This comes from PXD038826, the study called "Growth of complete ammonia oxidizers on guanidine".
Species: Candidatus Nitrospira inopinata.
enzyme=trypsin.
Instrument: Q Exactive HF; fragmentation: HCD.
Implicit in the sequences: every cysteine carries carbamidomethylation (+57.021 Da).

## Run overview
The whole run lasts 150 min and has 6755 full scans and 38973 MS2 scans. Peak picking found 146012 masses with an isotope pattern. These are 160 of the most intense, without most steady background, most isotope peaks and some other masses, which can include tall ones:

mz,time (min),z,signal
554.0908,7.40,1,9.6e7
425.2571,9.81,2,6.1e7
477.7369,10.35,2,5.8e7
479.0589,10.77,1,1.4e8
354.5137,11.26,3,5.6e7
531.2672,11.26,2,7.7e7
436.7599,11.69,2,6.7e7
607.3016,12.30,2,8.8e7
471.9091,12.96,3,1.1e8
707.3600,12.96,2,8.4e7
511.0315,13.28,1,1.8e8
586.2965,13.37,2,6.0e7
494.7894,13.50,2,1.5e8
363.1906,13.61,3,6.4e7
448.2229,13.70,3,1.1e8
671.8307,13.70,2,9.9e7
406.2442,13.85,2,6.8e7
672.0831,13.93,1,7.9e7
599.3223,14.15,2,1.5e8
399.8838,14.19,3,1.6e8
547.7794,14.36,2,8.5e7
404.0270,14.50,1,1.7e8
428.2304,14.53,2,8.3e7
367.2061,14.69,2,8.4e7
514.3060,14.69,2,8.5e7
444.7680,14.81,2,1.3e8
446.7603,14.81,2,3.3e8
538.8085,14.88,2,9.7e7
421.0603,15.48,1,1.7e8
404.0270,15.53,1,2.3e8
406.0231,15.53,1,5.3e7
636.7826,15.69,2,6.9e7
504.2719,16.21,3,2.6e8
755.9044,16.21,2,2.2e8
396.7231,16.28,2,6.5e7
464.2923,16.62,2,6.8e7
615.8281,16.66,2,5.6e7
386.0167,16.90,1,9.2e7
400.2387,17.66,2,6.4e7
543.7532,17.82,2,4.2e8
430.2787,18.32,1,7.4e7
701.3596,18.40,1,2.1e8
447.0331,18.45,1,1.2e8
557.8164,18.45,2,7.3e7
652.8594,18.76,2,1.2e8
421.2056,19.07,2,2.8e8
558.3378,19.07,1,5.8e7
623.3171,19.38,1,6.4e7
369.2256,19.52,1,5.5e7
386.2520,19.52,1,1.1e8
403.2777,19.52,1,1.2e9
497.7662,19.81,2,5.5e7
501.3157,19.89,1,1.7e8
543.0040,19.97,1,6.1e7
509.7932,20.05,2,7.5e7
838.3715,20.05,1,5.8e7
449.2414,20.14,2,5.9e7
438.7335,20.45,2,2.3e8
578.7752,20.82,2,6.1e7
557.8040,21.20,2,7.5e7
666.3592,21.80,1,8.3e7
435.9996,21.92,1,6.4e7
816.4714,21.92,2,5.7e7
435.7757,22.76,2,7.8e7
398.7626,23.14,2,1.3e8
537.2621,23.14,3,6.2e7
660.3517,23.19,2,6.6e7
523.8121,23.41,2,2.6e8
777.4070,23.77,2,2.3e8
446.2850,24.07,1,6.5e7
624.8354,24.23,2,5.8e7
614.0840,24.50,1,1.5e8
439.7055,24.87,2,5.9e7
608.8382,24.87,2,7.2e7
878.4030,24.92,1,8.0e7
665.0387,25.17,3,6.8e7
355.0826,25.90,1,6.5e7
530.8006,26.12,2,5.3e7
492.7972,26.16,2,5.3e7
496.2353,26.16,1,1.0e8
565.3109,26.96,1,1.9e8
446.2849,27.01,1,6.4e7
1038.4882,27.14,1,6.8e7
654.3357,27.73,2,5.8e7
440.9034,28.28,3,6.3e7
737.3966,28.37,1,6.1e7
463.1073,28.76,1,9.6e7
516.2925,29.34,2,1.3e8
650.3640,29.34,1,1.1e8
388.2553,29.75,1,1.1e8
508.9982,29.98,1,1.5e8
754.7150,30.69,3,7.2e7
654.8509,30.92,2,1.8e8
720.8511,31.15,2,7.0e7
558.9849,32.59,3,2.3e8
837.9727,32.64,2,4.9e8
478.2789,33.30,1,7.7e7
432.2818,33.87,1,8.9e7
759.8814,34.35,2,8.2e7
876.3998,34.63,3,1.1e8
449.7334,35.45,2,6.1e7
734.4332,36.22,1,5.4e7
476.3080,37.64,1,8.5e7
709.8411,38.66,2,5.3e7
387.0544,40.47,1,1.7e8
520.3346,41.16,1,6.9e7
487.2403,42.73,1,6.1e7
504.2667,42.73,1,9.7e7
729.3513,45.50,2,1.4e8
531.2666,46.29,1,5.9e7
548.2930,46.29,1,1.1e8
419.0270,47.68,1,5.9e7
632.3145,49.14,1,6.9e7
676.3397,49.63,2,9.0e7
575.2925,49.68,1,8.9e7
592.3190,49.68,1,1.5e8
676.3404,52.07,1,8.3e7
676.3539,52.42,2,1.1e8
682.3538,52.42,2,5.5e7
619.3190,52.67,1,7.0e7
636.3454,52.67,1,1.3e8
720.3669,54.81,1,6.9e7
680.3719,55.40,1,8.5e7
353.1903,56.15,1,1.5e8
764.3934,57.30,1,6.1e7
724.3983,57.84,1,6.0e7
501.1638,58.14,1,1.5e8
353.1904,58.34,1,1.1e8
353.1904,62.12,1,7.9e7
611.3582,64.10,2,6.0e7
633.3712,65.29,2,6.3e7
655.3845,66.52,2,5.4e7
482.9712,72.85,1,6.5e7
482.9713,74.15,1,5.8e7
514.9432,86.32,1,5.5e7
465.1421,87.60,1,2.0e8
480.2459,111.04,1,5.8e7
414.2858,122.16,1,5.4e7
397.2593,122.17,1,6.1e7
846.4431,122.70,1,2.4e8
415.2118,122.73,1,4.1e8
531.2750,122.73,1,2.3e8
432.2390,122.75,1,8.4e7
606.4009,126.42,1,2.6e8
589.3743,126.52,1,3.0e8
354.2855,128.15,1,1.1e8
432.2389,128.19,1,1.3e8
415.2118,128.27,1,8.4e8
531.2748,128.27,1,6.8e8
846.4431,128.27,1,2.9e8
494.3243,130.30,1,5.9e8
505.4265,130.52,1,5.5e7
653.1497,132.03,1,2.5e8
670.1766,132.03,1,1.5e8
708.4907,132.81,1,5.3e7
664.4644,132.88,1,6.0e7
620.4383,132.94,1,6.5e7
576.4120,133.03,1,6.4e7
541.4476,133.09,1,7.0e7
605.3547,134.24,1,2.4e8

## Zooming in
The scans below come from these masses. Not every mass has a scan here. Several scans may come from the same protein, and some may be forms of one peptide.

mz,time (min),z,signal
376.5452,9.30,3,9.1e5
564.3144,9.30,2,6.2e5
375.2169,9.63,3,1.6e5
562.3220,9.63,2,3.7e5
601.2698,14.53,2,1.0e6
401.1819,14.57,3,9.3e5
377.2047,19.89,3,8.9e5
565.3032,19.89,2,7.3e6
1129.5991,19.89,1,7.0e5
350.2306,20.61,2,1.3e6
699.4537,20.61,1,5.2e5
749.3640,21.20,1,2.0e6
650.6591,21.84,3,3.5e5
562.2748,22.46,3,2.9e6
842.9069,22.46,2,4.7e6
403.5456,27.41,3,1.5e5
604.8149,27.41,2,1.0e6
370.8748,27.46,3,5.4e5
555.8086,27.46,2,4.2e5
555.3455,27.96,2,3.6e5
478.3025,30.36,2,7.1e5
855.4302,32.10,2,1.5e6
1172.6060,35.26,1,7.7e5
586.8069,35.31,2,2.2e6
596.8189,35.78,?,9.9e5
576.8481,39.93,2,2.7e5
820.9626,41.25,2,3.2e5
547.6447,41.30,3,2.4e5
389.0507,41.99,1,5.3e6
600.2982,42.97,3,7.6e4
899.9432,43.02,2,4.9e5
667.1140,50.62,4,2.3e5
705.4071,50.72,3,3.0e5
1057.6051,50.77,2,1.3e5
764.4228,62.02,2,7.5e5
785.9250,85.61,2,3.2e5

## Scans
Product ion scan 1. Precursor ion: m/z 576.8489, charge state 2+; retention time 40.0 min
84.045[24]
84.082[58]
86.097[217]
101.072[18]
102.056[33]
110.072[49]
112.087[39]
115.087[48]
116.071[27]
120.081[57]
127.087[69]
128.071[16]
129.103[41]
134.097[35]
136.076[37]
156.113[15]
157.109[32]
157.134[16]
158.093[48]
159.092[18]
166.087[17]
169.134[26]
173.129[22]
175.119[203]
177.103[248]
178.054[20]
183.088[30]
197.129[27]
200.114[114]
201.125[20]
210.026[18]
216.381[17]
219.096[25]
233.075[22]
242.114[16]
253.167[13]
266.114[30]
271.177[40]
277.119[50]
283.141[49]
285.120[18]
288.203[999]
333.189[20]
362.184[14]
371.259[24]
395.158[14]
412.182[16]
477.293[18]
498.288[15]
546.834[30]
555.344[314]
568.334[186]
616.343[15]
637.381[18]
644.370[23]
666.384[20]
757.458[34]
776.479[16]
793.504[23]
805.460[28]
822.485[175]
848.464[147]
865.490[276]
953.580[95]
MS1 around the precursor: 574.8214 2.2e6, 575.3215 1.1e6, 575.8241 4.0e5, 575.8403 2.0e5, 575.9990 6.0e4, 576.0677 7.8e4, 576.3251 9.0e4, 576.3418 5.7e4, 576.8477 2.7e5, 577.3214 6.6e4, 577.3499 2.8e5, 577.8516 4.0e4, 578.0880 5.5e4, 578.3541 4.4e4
Labelled peaks:
y1 +R 175.119
y2 +L 288.203
y5 +QLD 644.370
y6 +I 757.458
y8 +PV 953.580
y8^2 477.293
b1 +(carb)-R 200.114
b5 637.381
b7 +LD 865.490
y1-H2O 157.109
y1-NH3 158.093
y2-NH3 271.177
b7-NH3 848.464
parent-NH3^2 568.334
int PV-CO 169.134
int PV 197.129
int PVIQLD 666.384
Q-NH3 immonium 84.045
L/I immonium 86.097
Q immonium 101.072
R-NH3 immonium 112.087
Match: (carb)-RPVIQLDLR (probable)
Source protein: Glucose-6-phosphate isomerase (NITINOP_0912, A0A0S4KQ44, Candidatus Nitrospira)

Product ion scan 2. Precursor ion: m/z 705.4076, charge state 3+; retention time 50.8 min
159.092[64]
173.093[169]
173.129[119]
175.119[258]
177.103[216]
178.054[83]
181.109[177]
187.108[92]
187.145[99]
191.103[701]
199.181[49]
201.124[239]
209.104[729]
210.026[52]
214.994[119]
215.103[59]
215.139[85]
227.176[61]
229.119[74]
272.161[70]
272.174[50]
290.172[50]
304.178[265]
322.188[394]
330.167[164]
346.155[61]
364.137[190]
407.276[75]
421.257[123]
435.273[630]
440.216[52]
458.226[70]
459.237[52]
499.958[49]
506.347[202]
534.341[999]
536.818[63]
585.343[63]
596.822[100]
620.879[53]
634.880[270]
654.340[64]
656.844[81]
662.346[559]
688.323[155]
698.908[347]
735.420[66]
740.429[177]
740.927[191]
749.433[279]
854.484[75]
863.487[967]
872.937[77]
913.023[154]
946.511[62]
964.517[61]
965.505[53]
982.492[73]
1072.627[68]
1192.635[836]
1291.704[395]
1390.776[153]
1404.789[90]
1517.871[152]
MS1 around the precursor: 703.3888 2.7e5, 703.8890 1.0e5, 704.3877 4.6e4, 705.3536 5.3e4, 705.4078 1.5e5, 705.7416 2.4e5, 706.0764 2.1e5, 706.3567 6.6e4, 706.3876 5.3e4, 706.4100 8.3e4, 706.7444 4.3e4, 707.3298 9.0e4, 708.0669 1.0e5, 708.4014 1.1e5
Labelled peaks:
y2 +TA 191.103
y3 +V 290.172
b2 +HA 209.104
b3 +L 322.188
b4 +L 435.273
b5 +V 534.341
b10 1072.627
b10^2 536.818
b11^2 +P 585.343
b12^2 +V 634.880
b13^2 +Q 698.908
b14^2 +T 749.433
b16^2 +ID 863.487
b17^2 +V 913.023
y2-H2O 173.093
y3-H2O 272.161
b3-H2O 304.178
b14-H2O^2 740.429
b16-H2O^2 854.484
a2 181.109
a4 407.276
a5 506.347
int VT-CO 173.129
int DV-CO 187.108
int TI-CO 187.145
int LL-CO 199.181
int VT 201.124
int DV 215.103
int TI 215.139
int LL 227.176
int ID 229.119
int TID 330.167
int DPVQ 440.216
int QTID 458.226
b14-H2O^2 iso1 740.927
Match: HALLVPLGRDPVQTIDVVTA (secure)
Source protein: Glucose-6-phosphate isomerase (NITINOP_0912, A0A0S4KQ44, Candidatus Nitrospira)

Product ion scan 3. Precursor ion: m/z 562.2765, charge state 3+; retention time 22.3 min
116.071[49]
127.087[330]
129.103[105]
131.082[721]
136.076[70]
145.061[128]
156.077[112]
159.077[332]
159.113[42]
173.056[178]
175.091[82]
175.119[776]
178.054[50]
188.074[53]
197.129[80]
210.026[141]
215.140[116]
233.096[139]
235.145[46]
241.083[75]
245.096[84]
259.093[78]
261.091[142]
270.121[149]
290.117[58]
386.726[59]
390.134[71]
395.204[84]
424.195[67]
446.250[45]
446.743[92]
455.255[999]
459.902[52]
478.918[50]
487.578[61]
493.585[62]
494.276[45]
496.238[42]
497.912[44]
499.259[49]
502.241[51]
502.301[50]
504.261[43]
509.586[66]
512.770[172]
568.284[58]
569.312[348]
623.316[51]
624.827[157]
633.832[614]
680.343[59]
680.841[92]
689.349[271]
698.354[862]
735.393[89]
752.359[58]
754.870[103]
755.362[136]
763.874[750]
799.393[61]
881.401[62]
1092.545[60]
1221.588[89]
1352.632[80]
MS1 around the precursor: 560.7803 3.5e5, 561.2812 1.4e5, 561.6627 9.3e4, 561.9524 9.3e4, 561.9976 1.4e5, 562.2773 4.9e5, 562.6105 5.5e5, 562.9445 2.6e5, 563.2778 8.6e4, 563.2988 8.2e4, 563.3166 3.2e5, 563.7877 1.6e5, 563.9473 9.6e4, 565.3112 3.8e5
Labelled peaks:
y1 +R 175.119
y4 +IVD 502.301
y6^2 +NR 386.726
y7^2 +H 455.255
y8^2 +D 512.770
y9^2 +L 569.312
y10^2 +E 633.832
y11^2 +E 698.354
y12^2 +M 763.874
y12^3 509.586
y13^2 +A 799.393
b2 +SA 159.077
b3 +M 290.117
y7-H2O^2 446.250
y7-NH3^2 446.743
y10-H2O^2 624.827
y11-H2O^2 689.349
y12-H2O^2 754.870
y12-NH3^2 755.362
a2 131.082
int ME-CO 233.096
int EE-H2O 241.083
int EE 259.093
int ME 261.091
int MEE 390.134
Match: SAMEELDHNRIVDR (secure)
Source protein: Glucose-6-phosphate isomerase (NITINOP_0912, A0A0S4KQ44, Candidatus Nitrospira)

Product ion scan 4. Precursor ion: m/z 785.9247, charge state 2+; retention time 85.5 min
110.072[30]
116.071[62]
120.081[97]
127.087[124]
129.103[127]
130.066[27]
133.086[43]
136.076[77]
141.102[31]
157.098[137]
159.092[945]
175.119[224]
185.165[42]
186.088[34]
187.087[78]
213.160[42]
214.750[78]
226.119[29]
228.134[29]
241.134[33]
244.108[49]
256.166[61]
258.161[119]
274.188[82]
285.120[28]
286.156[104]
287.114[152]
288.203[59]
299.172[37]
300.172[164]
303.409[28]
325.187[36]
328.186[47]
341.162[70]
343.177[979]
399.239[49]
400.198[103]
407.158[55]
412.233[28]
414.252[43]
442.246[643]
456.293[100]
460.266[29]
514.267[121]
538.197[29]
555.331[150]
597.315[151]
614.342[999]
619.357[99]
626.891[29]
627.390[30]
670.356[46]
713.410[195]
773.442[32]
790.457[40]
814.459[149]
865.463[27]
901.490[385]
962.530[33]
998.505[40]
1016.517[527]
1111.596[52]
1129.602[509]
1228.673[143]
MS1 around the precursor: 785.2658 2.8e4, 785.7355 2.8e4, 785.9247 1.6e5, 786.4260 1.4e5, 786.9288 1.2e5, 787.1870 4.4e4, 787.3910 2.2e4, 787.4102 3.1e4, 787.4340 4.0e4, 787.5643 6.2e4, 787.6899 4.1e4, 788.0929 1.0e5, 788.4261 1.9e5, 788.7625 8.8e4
Labelled peaks:
y1 +R 175.119
y2 +V 274.188
y3 +W 460.266
y5 +PG 614.342
y6 +V 713.410
y7 +T 814.459
y8 +S 901.490
y9 +D 1016.517
y10 +L 1129.602
y11 +V 1228.673
b1 +(carb)-L 157.098
b2 +W 343.177
b3 +V 442.246
b4 +L 555.331
b5 +D 670.356
y5-NH3 597.315
y9-H2O 998.505
a1 129.103
a3 414.252
int VL-CO 185.165
int VL 213.160
int GW 244.108
int WV-CO 258.161
int WV 286.156
int VLD 328.186
int PGW 341.162
int WVL 399.239
int WVLD 514.267
W immonium 159.092
Match: (carb)-LWVLDSTVPGWVR (probable)
Source protein: Glucose-6-phosphate isomerase (NITINOP_0912, A0A0S4KQ44, Candidatus Nitrospira)

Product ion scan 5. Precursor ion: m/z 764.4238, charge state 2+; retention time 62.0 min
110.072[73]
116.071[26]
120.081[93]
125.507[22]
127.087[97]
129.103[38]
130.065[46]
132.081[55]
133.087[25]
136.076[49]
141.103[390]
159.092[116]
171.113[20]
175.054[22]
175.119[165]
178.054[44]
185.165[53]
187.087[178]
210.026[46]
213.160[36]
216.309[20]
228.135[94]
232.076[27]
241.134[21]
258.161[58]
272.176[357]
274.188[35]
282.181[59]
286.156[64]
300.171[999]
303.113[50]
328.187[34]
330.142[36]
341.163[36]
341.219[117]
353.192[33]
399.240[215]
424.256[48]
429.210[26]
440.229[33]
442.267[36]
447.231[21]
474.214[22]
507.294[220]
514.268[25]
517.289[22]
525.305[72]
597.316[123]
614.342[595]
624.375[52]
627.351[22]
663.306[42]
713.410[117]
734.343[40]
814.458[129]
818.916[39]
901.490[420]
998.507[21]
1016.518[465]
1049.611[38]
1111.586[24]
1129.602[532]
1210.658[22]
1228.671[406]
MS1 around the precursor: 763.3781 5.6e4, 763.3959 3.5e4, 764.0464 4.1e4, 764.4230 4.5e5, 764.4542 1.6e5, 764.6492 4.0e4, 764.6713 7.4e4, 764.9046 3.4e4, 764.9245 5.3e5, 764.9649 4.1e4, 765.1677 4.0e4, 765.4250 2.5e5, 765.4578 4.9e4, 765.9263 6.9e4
Relative to scan 4, this peptide measures about 43.00 Da lighter. Recurring here: that scan's y2, y5, y6, y7, y8, y9, y10 and y11. Shifted by that mass: that scan's b2 to 300.171, b3 to 399.240, b5 to 627.351.
Labelled peaks:
y1 +R 175.119
y2 +V 274.188
y4 +GW 517.289
y5 +P 614.342
y6 +V 713.410
y7 +T 814.458
y8 +S 901.490
y9 +D 1016.518
y10 +L 1129.602
y11 +V 1228.671
b2 +LW 300.171
b3 +V 399.240
b5 +LD 627.351
y5-NH3 597.316
y9-H2O 998.507
y10-H2O 1111.586
y11-H2O 1210.658
a2 272.176
int VL-CO 185.165
int VL 213.160
int WV-CO 258.161
int WV 286.156
int VLD 328.187
int PGW 341.163
int VPGW 440.229
int WVLD 514.268
W immonium 159.092
Match: LWVLDSTVPGWVR (secure)
Source protein: Glucose-6-phosphate isomerase (NITINOP_0912, A0A0S4KQ44, Candidatus Nitrospira)

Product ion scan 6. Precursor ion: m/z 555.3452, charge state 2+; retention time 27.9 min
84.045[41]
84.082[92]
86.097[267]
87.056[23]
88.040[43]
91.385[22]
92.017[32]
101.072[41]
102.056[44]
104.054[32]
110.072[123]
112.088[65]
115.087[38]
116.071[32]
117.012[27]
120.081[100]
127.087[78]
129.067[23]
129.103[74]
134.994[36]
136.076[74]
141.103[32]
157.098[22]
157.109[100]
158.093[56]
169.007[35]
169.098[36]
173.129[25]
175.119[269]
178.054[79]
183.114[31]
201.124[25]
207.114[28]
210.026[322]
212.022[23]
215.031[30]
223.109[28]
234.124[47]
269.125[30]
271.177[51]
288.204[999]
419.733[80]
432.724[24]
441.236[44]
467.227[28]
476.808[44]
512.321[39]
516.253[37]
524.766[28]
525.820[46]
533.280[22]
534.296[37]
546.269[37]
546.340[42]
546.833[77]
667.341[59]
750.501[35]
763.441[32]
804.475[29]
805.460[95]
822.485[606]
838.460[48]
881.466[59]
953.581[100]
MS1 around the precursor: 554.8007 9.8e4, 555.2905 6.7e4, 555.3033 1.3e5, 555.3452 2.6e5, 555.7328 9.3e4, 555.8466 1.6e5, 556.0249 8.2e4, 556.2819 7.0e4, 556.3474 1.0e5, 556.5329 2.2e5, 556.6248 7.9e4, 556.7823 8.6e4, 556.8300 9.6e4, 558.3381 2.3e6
Relative to scan 1, the neutral mass is about 43.01 Da lighter. Recurring here: that scan's y1, y2 and y8. Shifted by that mass: that scan's b7 to 822.485.
Labelled peaks:
y1 +R 175.119
y2 +L 288.204
y8 953.581
b7 822.485
y1-H2O 157.109
y1-NH3 158.093
y2-NH3 271.177
b7-H2O 804.475
b7-NH3 805.460
parent-H2O^2 546.340
parent-NH3^2 546.833
Q-NH3 immonium 84.045
L/I immonium 86.097
D immonium 88.040
Q immonium 101.072
R-NH3 immonium 112.088
Match: RPVIQLDLR (probable)
Source protein: Glucose-6-phosphate isomerase (NITINOP_0912, A0A0S4KQ44, Candidatus Nitrospira)

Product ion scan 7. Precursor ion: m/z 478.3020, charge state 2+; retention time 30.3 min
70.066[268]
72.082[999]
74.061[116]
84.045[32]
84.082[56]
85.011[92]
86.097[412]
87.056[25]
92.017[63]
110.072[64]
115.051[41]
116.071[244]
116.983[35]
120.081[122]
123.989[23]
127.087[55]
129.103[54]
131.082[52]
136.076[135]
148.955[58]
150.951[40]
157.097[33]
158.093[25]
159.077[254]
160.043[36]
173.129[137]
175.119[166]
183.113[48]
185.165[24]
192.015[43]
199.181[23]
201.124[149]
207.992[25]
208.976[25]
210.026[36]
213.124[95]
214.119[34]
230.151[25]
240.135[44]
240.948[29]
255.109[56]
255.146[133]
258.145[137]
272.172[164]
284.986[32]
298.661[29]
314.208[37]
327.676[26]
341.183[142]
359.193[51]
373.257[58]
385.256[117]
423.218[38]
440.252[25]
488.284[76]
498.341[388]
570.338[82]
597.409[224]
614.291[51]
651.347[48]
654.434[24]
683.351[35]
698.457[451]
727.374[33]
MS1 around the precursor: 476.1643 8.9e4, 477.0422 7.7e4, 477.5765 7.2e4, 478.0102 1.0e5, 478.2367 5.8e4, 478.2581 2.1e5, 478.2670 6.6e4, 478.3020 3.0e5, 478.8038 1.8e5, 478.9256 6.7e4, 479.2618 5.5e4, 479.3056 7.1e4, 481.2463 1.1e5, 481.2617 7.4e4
Labelled peaks:
y1 +R 175.119
y2 +P 272.172
y3 +I 385.256
y4 +I 498.341
y5 +V 597.409
y6 +T 698.457
b2 +TG 159.077
b3 +V 258.145
b4 +T 359.193
y1-NH3 158.093
y2-NH3 255.146
b3-H2O 240.135
b4-H2O 341.183
b5-H2O 440.252
a1 74.061
a2 131.082
a3 230.151
int GV-CO 129.103
int GV 157.097
int VT-CO 173.129
int VT-H2O 183.113
int VT 201.124
int TVI 314.208
P immonium 70.066
V immonium 72.082
L/I immonium 86.097
Match: TGVTVIIPR (secure)
Source protein: Peptidase S58 (dmpA, A0A0S4KR80, Candidatus Nitrospira)

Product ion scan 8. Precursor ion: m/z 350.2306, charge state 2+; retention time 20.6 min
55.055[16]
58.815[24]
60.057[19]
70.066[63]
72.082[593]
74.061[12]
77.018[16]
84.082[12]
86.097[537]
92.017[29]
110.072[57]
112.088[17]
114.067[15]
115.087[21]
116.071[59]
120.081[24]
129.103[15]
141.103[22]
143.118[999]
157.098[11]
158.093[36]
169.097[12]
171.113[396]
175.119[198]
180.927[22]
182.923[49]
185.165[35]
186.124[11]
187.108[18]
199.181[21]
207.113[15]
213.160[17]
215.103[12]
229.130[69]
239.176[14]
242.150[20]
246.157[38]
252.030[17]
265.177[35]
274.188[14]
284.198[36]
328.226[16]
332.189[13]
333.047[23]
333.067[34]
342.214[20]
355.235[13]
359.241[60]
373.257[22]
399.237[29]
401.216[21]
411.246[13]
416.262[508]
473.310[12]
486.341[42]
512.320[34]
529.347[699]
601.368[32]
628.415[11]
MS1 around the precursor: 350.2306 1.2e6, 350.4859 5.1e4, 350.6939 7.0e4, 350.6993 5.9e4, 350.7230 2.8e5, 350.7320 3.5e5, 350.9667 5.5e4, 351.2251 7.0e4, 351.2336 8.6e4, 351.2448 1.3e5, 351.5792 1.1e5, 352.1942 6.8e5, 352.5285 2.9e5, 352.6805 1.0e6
Labelled peaks:
y1 +R 175.119
y2 +A 246.157
y3 +L 359.241
y4 +G 416.262
y5 +L 529.347
y5^2 265.177
y6 +V 628.415
b2 +AV 171.113
b3 +L 284.198
y1-NH3 158.093
y2-NH3 229.130
y3-NH3 342.214
y4-NH3 399.237
y5-NH3 512.320
a2 143.118
int VL-CO 185.165
int VL 213.160
int GLA 242.150
int LGLA 355.235
V immonium 72.082
L/I immonium 86.097
R-NH3 immonium 112.088
Match: AVLGLAR (secure)
Source protein: Peptidase S58 (dmpA, A0A0S4KR80, Candidatus Nitrospira)

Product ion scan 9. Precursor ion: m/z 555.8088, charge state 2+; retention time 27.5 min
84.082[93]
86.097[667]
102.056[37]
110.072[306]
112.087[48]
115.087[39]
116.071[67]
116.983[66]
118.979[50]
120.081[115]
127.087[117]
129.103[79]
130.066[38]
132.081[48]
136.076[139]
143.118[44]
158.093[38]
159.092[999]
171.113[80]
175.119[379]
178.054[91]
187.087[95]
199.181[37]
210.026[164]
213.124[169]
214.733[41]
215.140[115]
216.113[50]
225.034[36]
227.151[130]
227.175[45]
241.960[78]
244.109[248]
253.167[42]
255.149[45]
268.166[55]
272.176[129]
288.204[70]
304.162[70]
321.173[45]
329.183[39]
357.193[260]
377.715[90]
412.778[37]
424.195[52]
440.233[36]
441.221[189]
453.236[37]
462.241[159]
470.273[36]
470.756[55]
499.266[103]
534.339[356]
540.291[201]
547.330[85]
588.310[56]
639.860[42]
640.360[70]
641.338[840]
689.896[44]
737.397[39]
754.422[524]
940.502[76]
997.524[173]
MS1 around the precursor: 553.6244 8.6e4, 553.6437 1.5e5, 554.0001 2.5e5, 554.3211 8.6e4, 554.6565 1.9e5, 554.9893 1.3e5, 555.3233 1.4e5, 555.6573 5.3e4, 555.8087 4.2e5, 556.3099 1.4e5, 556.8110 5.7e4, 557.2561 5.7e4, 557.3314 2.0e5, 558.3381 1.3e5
Labelled peaks:
y1 +R 175.119
y2 +E 304.162
y3 +H 441.221
y4 +V 540.291
y5 +T 641.338
y5^2 321.173
y6 +L 754.422
y6^2 377.715
y7 +W 940.502
y7^2 470.756
y8 +G 997.524
y8^2 499.266
b2 +LG 171.113
b3 +W 357.193
b4 +L 470.273
y1-NH3 158.093
y3-NH3 424.195
y6-NH3 737.397
y7-NH3^2 462.241
a2 143.118
int LT 215.140
int GW-CO 216.113
int GW 244.109
L/I immonium 86.097
E immonium 102.056
H immonium 110.072
R-NH3 immonium 112.087
W immonium 159.092
Match: LGWLTVHER (secure)
Source protein: Glucose-6-phosphate isomerase (NITINOP_0912, A0A0S4KQ44, Candidatus Nitrospira)

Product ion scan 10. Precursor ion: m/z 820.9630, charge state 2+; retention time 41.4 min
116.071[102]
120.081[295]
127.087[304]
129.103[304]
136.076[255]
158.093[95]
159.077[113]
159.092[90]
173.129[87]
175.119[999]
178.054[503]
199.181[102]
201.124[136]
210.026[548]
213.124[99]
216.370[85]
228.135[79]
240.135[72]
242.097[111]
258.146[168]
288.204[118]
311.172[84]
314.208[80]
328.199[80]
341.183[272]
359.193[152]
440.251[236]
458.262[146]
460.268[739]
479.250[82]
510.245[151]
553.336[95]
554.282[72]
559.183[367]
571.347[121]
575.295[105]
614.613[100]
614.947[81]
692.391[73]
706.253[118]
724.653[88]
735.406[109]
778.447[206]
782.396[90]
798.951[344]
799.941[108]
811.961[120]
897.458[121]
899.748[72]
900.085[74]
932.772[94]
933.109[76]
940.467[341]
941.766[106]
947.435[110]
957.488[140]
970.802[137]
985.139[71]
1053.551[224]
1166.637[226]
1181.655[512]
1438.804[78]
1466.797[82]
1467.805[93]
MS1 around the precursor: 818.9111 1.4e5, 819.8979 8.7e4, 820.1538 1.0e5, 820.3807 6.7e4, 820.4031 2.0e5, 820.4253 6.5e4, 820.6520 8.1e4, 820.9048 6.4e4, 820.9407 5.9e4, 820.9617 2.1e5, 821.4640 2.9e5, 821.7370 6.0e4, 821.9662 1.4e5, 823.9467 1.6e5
Relative to scan 7, this peptide measures about 685.32 Da heavier. Recurring here: that scan's b2, b3, b4 and y1. Shifted by that mass: scan 7's y2 to 957.488 (y7 here).
Labelled peaks:
y1 +R 175.119
y3 +VW 460.268
y4 +D 575.295
y7 +PRE 957.488
y7^2 479.250
y11^2 692.391
b2 +TG 159.077
b3 +V 258.146
b4 +T 359.193
b5 +V 458.262
b6 +I 571.347
b11 1181.655
b13 +VW 1466.797
y1-NH3 158.093
y7-NH3 940.467
y8-NH3 1053.551
y9-NH3 1166.637
b3-H2O 240.135
b4-H2O 341.183
b5-H2O 440.251
b6-H2O 553.336
a13 1438.804
parent-H2O^2 811.961
int VT-CO 173.129
int VT 201.124
int TVI 314.208
W immonium 159.092
b13 iso1 1467.805
Match: TGVTVIIPREDVWR (secure)
Source protein: Peptidase S58 (dmpA, A0A0S4KR80, Candidatus Nitrospira)

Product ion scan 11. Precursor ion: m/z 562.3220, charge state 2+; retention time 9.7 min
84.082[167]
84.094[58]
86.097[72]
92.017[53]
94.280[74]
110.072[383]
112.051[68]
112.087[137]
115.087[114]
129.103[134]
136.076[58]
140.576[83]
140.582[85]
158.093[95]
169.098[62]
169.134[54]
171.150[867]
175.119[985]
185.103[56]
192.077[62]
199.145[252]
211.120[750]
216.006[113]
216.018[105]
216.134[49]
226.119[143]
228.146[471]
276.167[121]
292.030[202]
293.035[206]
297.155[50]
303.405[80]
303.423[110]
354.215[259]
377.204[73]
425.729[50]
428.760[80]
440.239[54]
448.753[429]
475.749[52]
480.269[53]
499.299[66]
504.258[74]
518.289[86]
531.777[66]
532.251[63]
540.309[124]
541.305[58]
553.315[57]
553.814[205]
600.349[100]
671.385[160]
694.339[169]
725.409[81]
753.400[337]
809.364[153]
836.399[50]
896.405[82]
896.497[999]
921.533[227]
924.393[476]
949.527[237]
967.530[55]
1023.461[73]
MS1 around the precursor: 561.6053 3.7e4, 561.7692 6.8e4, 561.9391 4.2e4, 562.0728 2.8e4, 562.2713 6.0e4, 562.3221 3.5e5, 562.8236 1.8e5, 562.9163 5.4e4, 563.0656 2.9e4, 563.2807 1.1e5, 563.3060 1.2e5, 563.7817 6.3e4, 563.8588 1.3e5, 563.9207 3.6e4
Labelled peaks:
y1 +R 175.119
y5 499.299
y6 +T 600.349
y7 +A 671.385
y9 +PQ 896.497
y9^2 448.753
b2 +AR 228.146
b8 753.400
b8^2 377.204
b9^2 +P 425.729
b10 +V 949.527
y1-NH3 158.093
y3-NH3 354.215
y9-NH3^2 440.239
y10-NH3^2 518.289
b2-NH3 211.120
a8 725.409
a10 921.533
parent-H2O^2 553.315
int AP 169.098
int PQ 226.119
int PQA 297.155
R-NH3 immonium 112.087
Match: ARPQATGAPVR (probable)
Source protein: Putative Fe-S oxidoreductase (NITINOP_0533, A0A0S4KND8, Candidatus Nitrospira)

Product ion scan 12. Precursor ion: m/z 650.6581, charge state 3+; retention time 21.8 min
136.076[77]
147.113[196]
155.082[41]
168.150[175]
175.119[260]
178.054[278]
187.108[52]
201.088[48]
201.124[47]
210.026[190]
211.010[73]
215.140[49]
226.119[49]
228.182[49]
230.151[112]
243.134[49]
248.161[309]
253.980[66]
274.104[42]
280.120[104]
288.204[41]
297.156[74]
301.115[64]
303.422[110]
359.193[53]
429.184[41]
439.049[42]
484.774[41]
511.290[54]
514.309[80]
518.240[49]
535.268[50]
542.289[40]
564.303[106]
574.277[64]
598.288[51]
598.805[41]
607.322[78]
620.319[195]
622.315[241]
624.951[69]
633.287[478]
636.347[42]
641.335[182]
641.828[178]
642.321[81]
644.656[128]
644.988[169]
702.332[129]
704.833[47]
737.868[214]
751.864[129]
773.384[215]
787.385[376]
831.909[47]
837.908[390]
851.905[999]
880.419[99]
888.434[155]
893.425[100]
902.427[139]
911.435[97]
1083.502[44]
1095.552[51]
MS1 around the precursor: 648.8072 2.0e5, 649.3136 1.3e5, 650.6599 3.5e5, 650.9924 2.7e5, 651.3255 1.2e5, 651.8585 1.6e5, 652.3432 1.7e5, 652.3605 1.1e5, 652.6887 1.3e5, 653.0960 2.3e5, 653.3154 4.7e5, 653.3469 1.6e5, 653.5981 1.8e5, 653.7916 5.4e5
Labelled peaks:
y1 +K 147.113
y2 +T 248.161
y14^2 831.909
b10^2 622.315
b11^2 +C 702.332
b12^2 +V 751.864
b13^2 +A 787.385
b14^2 +E 851.905
b15^2 +T 902.427
y2-H2O 230.151
y3-H2O 359.193
b15-H2O^2 893.425
parent-H2O^3 644.656
parent-NH3^3 644.988
Match: MREQLNSLRDCVAETK (probable)
Source protein: Glucose-6-phosphate isomerase (NITINOP_0912, A0A0S4KQ44, Candidatus Nitrospira)

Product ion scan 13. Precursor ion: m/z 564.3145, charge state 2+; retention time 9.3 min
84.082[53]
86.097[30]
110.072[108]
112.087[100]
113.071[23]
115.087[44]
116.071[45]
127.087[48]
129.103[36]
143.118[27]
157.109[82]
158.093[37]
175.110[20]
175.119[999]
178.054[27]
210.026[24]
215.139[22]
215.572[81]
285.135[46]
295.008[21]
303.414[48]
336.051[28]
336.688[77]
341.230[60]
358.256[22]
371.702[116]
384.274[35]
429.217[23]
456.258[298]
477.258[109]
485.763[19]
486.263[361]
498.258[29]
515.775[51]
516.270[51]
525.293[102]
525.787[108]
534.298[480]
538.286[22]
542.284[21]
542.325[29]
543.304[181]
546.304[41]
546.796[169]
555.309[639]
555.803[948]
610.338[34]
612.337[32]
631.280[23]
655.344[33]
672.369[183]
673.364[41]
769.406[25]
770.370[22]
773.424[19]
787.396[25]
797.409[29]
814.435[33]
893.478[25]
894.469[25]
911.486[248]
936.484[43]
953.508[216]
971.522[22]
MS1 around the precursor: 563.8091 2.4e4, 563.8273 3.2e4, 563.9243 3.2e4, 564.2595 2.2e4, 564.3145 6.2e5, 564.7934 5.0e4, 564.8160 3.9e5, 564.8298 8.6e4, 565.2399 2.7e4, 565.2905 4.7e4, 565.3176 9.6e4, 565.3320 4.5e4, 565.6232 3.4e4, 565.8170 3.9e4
Labelled peaks:
y1 +R 175.119
y5 672.369
y5^2 336.688
y6 +D 787.396
b3 +LAR 341.230
b4 +D 456.258
b7 +HGF 797.409
b8 +R 953.508
b8^2 477.258
y1-H2O 157.109
y1-NH3 158.093
y5-NH3 655.344
y6-NH3 770.370
b8-NH3 936.484
parent-H2O^2 555.309
parent-NH3^2 555.803
int HGFR 498.258
L/I immonium 86.097
H immonium 110.072
R-NH3 immonium 112.087
Match: LARDHGFRR (probable)
Source protein: Glucose-6-phosphate isomerase (NITINOP_0912, A0A0S4KQ44, Candidatus Nitrospira)

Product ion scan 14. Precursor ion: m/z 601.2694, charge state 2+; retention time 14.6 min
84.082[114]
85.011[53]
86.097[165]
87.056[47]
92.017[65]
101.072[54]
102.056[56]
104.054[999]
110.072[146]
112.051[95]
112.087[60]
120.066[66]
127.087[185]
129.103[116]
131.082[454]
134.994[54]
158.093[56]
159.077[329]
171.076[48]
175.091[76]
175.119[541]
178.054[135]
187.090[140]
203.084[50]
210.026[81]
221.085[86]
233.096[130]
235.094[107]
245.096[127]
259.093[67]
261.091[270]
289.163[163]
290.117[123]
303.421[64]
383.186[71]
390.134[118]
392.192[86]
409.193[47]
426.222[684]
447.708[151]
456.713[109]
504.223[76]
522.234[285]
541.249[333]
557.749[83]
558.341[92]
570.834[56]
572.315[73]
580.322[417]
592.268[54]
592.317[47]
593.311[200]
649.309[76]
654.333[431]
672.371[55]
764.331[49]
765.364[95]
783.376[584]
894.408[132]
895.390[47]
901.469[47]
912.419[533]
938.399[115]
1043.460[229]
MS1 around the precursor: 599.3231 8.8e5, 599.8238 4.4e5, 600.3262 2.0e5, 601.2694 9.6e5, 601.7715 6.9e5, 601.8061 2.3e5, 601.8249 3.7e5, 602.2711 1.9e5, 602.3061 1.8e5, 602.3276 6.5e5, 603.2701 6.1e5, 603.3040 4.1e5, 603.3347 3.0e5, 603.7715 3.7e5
Compared with scan 3, this peptide measures about 483.28 Da lighter. Shared peaks include that scan's b2, b3 and y1. Shifted by that mass, divided by the ion's charge: that scan's y10^2 to 392.192 (y6^2 here), y11^2 to 456.713 (y7^2 here), y12^2 to 522.234 (y8^2 here), y13^2 to 557.749 (y9^2 here).
Labelled peaks:
y1 +R 175.119
y2 +N 289.163
y3 +H 426.222
y4 +D 541.249
y5 +L 654.333
y6 +E 783.376
y6^2 392.192
y7 +E 912.419
y7^2 456.713
y8 +M 1043.460
y8^2 522.234
y9^2 +A 557.749
b2 +SA 159.077
b3 +M 290.117
y1-NH3 158.093
y3-NH3 409.193
y6-H2O 765.364
y6-H2O^2 383.186
y7-H2O 894.408
y7-NH3 895.390
y7-H2O^2 447.708
a2 131.082
parent-H2O^2 592.268
int AM-CO 175.091
int AM 203.084
int ME-CO 233.096
int EE 259.093
int ME 261.091
int MEE 390.134
L/I immonium 86.097
N immonium 87.056
E immonium 102.056
M immonium 104.054
H immonium 110.072
R-NH3 immonium 112.087
Match: SAMEELDHNR (secure)
Source protein: Glucose-6-phosphate isomerase (NITINOP_0912, A0A0S4KQ44, Candidatus Nitrospira)

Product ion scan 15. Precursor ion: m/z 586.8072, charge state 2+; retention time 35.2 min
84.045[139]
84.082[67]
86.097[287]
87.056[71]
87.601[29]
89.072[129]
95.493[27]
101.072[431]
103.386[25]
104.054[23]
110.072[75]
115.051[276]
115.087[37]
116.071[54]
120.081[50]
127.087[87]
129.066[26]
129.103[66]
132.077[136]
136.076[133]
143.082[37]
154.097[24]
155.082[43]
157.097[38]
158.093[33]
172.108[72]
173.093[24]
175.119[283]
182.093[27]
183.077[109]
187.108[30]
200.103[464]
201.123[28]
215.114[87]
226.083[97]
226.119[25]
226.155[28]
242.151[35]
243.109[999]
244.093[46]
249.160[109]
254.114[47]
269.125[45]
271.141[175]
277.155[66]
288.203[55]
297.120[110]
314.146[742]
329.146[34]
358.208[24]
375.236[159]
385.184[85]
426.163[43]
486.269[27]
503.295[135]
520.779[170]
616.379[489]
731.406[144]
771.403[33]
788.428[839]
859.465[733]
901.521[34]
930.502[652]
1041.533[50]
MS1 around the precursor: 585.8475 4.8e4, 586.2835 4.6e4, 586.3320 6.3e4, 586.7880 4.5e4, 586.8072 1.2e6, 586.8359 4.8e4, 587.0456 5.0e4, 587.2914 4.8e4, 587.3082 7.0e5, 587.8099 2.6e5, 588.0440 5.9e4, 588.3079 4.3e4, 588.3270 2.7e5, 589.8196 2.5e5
Labelled peaks:
y1 +R 175.119
y2 +L 288.203
y3 +S 375.236
y4 +Q 503.295
y5 +L 616.379
y6 +D 731.406
y7 +G 788.428
y8 +A 859.465
y9 +A 930.502
b1 +(carb)-A 115.051
b2 +Q 243.109
b3 +A 314.146
b4 +A 385.184
y1-NH3 158.093
y3-NH3 358.208
y4-NH3 486.269
y7-NH3 771.403
y10-NH3 1041.533
y10-H2O^2 520.779
b2-NH3 226.083
b3-NH3 297.120
a1 87.056
a2 215.114
int AA-CO 115.087
int AG 129.066
int AA 143.082
int QA-CO 172.108
int QA 200.103
int SL 201.123
int LQ 242.151
int AGD 244.093
int QAA 271.141
Q-NH3 immonium 84.045
L/I immonium 86.097
Q immonium 101.072
Match: (carb)-AQAAGDLQSLR (probable)
Source protein: Glucose-6-phosphate isomerase (NITINOP_0912, A0A0S4KQ44, Candidatus Nitrospira)

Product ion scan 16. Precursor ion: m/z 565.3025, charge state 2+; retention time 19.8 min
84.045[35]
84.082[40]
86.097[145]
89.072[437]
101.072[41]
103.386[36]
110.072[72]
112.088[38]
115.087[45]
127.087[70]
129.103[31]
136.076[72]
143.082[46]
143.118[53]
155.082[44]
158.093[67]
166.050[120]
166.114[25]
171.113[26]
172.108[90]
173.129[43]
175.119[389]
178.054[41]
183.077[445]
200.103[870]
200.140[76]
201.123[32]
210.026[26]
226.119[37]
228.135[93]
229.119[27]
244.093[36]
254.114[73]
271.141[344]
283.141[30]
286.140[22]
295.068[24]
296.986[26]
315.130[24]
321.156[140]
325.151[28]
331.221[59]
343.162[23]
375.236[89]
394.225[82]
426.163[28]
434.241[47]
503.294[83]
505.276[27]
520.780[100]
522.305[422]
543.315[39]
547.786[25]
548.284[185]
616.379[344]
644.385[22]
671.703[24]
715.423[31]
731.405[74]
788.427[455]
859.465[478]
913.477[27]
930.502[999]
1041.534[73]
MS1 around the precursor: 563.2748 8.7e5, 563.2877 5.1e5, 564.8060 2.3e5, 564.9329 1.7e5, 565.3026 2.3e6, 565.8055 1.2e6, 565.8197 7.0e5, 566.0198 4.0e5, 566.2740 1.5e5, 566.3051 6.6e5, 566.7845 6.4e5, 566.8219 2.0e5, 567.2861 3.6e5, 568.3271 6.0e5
Compared with scan 15, the neutral mass is about 43.01 Da lighter. Recurring here: scan 15's y1, y3, y4, y5, y6, y7, y8 and y9. Moved by the same mass: scan 15's b2 to 200.103, b3 to 271.141.
Labelled peaks:
y1 +R 175.119
y3 +SL 375.236
y4 +Q 503.294
y5 +L 616.379
y6 +D 731.405
y7 +G 788.427
y8 +A 859.465
y9 +A 930.502
b2 +AQ 200.103
b3 +A 271.141
y1-NH3 158.093
y9-NH3 913.477
y10-NH3 1041.534
y10-H2O^2 520.780
b2-NH3 183.077
b3-NH3 254.114
b4-NH3 325.151
a2 172.108
int AA-CO 115.087
int AA 143.082
int SL-CO 173.129
int SL 201.123
int DL 229.119
int AGD 244.093
int GDL 286.140
int AAGD 315.130
Q-NH3 immonium 84.045
L/I immonium 86.097
Q immonium 101.072
R-NH3 immonium 112.088
Match: AQAAGDLQSLR (secure)
Source protein: Glucose-6-phosphate isomerase (NITINOP_0912, A0A0S4KQ44, Candidatus Nitrospira)

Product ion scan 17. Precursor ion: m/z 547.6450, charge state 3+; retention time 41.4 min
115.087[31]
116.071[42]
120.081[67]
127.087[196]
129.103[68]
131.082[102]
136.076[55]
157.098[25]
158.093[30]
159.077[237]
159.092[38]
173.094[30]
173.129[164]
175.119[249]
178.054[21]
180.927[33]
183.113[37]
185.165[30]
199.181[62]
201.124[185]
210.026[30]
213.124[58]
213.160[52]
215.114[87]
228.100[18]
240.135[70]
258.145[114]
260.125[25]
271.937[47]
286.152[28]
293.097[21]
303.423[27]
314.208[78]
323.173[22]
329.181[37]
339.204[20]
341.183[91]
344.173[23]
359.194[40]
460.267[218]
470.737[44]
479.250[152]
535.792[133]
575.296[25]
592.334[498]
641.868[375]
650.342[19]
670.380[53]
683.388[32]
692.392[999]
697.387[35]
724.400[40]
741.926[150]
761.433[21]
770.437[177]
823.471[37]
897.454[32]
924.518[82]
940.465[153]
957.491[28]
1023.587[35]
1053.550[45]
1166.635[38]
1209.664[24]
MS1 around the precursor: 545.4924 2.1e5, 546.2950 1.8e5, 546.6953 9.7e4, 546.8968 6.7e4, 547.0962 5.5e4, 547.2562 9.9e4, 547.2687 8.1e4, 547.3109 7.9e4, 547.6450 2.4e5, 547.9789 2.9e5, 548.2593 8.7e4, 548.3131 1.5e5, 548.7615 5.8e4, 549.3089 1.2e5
The same neutral mass as scan 10, in a different charge state and at about the same time. Shared peaks include scan 10's b3, b4, y1, y3, y4, y7, y7^2 and y11^2.
Labelled peaks:
y1 +R 175.119
y3 +VW 460.267
y4 +D 575.296
y7 +PRE 957.491
y7^2 479.250
y8^2 +I 535.792
y9^2 +I 592.334
y10^2 +V 641.868
y11^2 +T 692.392
y12^2 +V 741.926
y13^2 +G 770.437
b2 +TG 159.077
b3 +V 258.145
b4 +T 359.194
y1-NH3 158.093
y2-NH3 344.173
y7-NH3 940.465
y7-NH3^2 470.737
y8-NH3 1053.550
y9-NH3 1166.635
y11-H2O^2 683.388
y13-H2O^2 761.433
b3-H2O 240.135
b4-H2O 341.183
a2 131.082
int GV-CO 129.103
int GV 157.098
int VT-CO 173.129
int VT-H2O 183.113
int VI-CO 185.165
int VT 201.124
int VI 213.160
int RE 286.152
int TVI 314.208
W immonium 159.092
Match: TGVTVIIPREDVWR (secure)
Source protein: Peptidase S58 (dmpA, A0A0S4KR80, Candidatus Nitrospira)

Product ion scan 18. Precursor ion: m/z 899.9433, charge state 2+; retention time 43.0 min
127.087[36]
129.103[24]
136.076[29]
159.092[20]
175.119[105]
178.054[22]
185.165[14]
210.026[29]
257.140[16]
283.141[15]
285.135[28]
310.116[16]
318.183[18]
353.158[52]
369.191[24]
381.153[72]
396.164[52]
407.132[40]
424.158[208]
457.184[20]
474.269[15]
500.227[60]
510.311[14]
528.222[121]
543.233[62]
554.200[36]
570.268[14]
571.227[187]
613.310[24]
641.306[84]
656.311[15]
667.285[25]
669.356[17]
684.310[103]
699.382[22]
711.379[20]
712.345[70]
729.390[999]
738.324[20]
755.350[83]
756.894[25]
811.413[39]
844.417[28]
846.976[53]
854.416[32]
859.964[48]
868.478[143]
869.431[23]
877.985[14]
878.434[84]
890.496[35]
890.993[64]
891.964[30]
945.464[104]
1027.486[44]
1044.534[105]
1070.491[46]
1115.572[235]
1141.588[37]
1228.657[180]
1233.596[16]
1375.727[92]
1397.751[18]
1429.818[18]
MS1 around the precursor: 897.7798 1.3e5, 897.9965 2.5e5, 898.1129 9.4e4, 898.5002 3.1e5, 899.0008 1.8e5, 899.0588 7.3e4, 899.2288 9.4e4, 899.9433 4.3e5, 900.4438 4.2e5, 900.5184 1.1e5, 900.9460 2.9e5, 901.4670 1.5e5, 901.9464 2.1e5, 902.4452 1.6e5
Labelled peaks:
y1 +R 175.119
y4 +GLE 474.269
y7 +PGT 729.390
y8 +D 844.417
y9 +T 945.464
y10 +V 1044.534
y11 +A 1115.572
y12 +I 1228.657
y13 +F 1375.727
y14^2 +H 756.894
b4 424.158
b5 +F 571.227
b6 +I 684.310
b7 +A 755.350
b8 +V 854.416
b10 +TD 1070.491
y7-H2O 711.379
a4 396.164
a5 543.233
int HF-CO 257.140
int HF 285.135
int GDH 310.116
int GDHF 457.184
Match: (carb)-AGDHFIAVTDPGTGLER (probable)
Source protein: Glucose-6-phosphate isomerase (NITINOP_0912, A0A0S4KQ44, Candidatus Nitrospira)

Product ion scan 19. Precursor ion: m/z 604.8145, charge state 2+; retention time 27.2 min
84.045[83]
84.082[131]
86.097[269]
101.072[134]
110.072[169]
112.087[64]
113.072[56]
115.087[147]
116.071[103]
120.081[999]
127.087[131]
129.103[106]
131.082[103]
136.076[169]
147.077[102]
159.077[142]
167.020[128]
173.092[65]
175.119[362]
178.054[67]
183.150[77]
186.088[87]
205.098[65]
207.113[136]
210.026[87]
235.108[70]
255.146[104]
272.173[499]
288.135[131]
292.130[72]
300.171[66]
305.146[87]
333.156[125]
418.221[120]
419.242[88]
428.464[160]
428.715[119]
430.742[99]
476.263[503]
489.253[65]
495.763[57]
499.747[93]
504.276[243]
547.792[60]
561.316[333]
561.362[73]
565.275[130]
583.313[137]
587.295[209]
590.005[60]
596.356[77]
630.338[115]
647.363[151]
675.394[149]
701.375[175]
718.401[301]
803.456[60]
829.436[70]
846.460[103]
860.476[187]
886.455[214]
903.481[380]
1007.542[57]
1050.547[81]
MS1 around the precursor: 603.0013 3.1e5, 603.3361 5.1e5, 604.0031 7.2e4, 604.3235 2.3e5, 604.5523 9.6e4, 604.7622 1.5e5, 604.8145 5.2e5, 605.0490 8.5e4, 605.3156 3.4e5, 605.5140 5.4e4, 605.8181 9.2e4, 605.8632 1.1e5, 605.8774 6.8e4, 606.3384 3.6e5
Labelled peaks:
y1 +R 175.119
y2 +P 272.173
y3 +F 419.242
y4 +G 476.263
y5 +K(carb) 647.363
y6 +A 718.401
y7 +Q 846.460
y8 +G 903.481
y9 +F 1050.547
b2 +AS 159.077
y2-NH3 255.146
y5-NH3 630.338
y6-NH3 701.375
y7-NH3 829.436
y8-NH3 886.455
b3-H2O 288.135
a2 131.082
int GQ 186.088
int FG 205.098
int SF-CO 207.113
int SF 235.108
int SFG 292.130
int FGQ 333.156
Q-NH3 immonium 84.045
Q immonium 101.072
R-NH3 immonium 112.087
F immonium 120.081
Match: ASFGQAK(carb)GFPR (probable)
Source protein: Glucose-6-phosphate isomerase (NITINOP_0912, A0A0S4KQ44, Candidatus Nitrospira)

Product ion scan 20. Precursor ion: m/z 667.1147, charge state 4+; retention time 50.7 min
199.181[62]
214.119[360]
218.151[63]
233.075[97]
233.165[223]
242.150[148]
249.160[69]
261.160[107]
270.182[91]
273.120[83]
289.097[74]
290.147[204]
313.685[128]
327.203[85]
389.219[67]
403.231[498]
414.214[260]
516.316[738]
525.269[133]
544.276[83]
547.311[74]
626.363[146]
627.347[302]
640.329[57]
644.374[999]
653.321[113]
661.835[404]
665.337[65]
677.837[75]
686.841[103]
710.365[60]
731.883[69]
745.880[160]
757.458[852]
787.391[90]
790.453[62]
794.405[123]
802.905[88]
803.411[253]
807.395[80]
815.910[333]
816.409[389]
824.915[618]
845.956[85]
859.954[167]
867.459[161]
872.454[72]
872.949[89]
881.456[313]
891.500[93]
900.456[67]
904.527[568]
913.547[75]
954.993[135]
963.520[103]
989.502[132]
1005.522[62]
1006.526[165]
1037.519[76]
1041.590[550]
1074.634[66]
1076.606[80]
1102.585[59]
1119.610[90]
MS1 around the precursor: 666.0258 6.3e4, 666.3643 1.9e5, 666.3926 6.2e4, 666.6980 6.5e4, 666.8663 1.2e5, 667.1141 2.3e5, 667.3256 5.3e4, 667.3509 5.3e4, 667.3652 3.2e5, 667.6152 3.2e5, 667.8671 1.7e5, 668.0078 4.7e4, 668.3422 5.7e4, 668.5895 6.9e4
Labelled peaks:
y2 +DR 290.147
y3 +I 403.231
y4 +L 516.316
y5 +Q 644.374
y6 +L 757.458
y7 +F 904.527
y9 +GL 1074.634
b3 +YLH 414.214
b8 900.456
b9 +H 1037.519
b12^2 +K(carb)GG 661.835
b13^2 +P 710.365
b14^2 +A 745.880
b16^2 +TG 824.915
b17^2 +L 881.456
b18^2 +F 954.993
y2-NH3 273.120
y5-H2O 626.363
y5-NH3 627.347
y5-H2O^2 313.685
b12-NH3^2 653.321
b16-H2O^2 815.910
b16-NH3^2 816.409
b17-H2O^2 872.454
b17-NH3^2 872.949
a2 249.160
int LF-CO 233.165
int QL 242.150
int LF 261.160
int FLQ 389.219
Match: YLHSTGQLHK(carb)GGPATGLFLQLIDR (probable)
Source protein: Glucose-6-phosphate isomerase (NITINOP_0912, A0A0S4KQ44, Candidatus Nitrospira)

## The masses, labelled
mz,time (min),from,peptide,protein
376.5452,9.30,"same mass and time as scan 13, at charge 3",LARDHGFRR,Glucose-6-phosphate isomerase (A0A0S4KQ44)
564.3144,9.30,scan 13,LARDHGFRR,Glucose-6-phosphate isomerase (A0A0S4KQ44)
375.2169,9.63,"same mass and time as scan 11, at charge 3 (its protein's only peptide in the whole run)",ARPQATGAPVR,Putative Fe-S oxidoreductase (A0A0S4KND8) (rests on one peptide)
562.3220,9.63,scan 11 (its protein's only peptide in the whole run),ARPQATGAPVR,Putative Fe-S oxidoreductase (A0A0S4KND8) (rests on one peptide)
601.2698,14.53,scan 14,SAMEELDHNR,Glucose-6-phosphate isomerase (A0A0S4KQ44)
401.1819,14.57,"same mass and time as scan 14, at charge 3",SAMEELDHNR,Glucose-6-phosphate isomerase (A0A0S4KQ44)
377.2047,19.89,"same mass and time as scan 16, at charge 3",AQAAGDLQSLR,Glucose-6-phosphate isomerase (A0A0S4KQ44)
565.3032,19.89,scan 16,AQAAGDLQSLR,Glucose-6-phosphate isomerase (A0A0S4KQ44)
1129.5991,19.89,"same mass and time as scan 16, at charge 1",AQAAGDLQSLR,Glucose-6-phosphate isomerase (A0A0S4KQ44)
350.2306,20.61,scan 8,AVLGLAR,dmpA
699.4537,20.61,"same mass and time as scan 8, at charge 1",AVLGLAR,dmpA
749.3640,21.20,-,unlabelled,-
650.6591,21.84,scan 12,MREQLNSLRDCVAETK,Glucose-6-phosphate isomerase (A0A0S4KQ44)
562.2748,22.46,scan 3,SAMEELDHNRIVDR,Glucose-6-phosphate isomerase (A0A0S4KQ44)
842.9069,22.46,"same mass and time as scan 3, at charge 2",SAMEELDHNRIVDR,Glucose-6-phosphate isomerase (A0A0S4KQ44)
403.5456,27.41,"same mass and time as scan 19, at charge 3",ASFGQAK(carb)GFPR,Glucose-6-phosphate isomerase (A0A0S4KQ44)
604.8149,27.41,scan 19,ASFGQAK(carb)GFPR,Glucose-6-phosphate isomerase (A0A0S4KQ44)
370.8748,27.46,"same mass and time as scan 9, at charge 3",LGWLTVHER,Glucose-6-phosphate isomerase (A0A0S4KQ44)
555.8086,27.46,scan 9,LGWLTVHER,Glucose-6-phosphate isomerase (A0A0S4KQ44)
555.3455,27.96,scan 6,RPVIQLDLR,Glucose-6-phosphate isomerase (A0A0S4KQ44)
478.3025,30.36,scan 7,TGVTVIIPR,dmpA
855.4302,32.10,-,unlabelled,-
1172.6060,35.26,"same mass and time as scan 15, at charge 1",(carb)-AQAAGDLQSLR,Glucose-6-phosphate isomerase (A0A0S4KQ44)
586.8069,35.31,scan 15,(carb)-AQAAGDLQSLR,Glucose-6-phosphate isomerase (A0A0S4KQ44)
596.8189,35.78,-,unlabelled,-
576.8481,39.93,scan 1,(carb)-RPVIQLDLR,Glucose-6-phosphate isomerase (A0A0S4KQ44)
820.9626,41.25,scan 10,TGVTVIIPREDVWR,dmpA
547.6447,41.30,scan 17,TGVTVIIPREDVWR,dmpA
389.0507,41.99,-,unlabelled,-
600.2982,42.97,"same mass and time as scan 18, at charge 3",(carb)-AGDHFIAVTDPGTGLER,Glucose-6-phosphate isomerase (A0A0S4KQ44)
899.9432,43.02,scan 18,(carb)-AGDHFIAVTDPGTGLER,Glucose-6-phosphate isomerase (A0A0S4KQ44)
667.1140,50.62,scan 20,YLHSTGQLHK(carb)GGPATGLFLQLIDR,Glucose-6-phosphate isomerase (A0A0S4KQ44)
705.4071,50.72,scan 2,HALLVPLGRDPVQTIDVVTA,Glucose-6-phosphate isomerase (A0A0S4KQ44)
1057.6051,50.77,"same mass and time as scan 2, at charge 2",HALLVPLGRDPVQTIDVVTA,Glucose-6-phosphate isomerase (A0A0S4KQ44)
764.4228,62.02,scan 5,LWVLDSTVPGWVR,Glucose-6-phosphate isomerase (A0A0S4KQ44)
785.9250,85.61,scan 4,(carb)-LWVLDSTVPGWVR,Glucose-6-phosphate isomerase (A0A0S4KQ44)

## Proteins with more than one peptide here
- Scans 1, 2, 3, 4, 5, 6, 9, 12, 13, 14, 15, 16, 18, 19 and 20: 12 peptides of Glucose-6-phosphate isomerase (NITINOP_0912, A0A0S4KQ44, Candidatus Nitrospira). These scans cover residues 19-32, 52-76, 100-123, 167-192, 340-348, 465-488, 508-518 and 523-542 of its 569 residues.
- Scans 7, 8, 10 and 17: 3 peptides of Peptidase S58 (dmpA, A0A0S4KR80, Candidatus Nitrospira). These scans cover residues 94-107 and 311-317 of its 409 residues.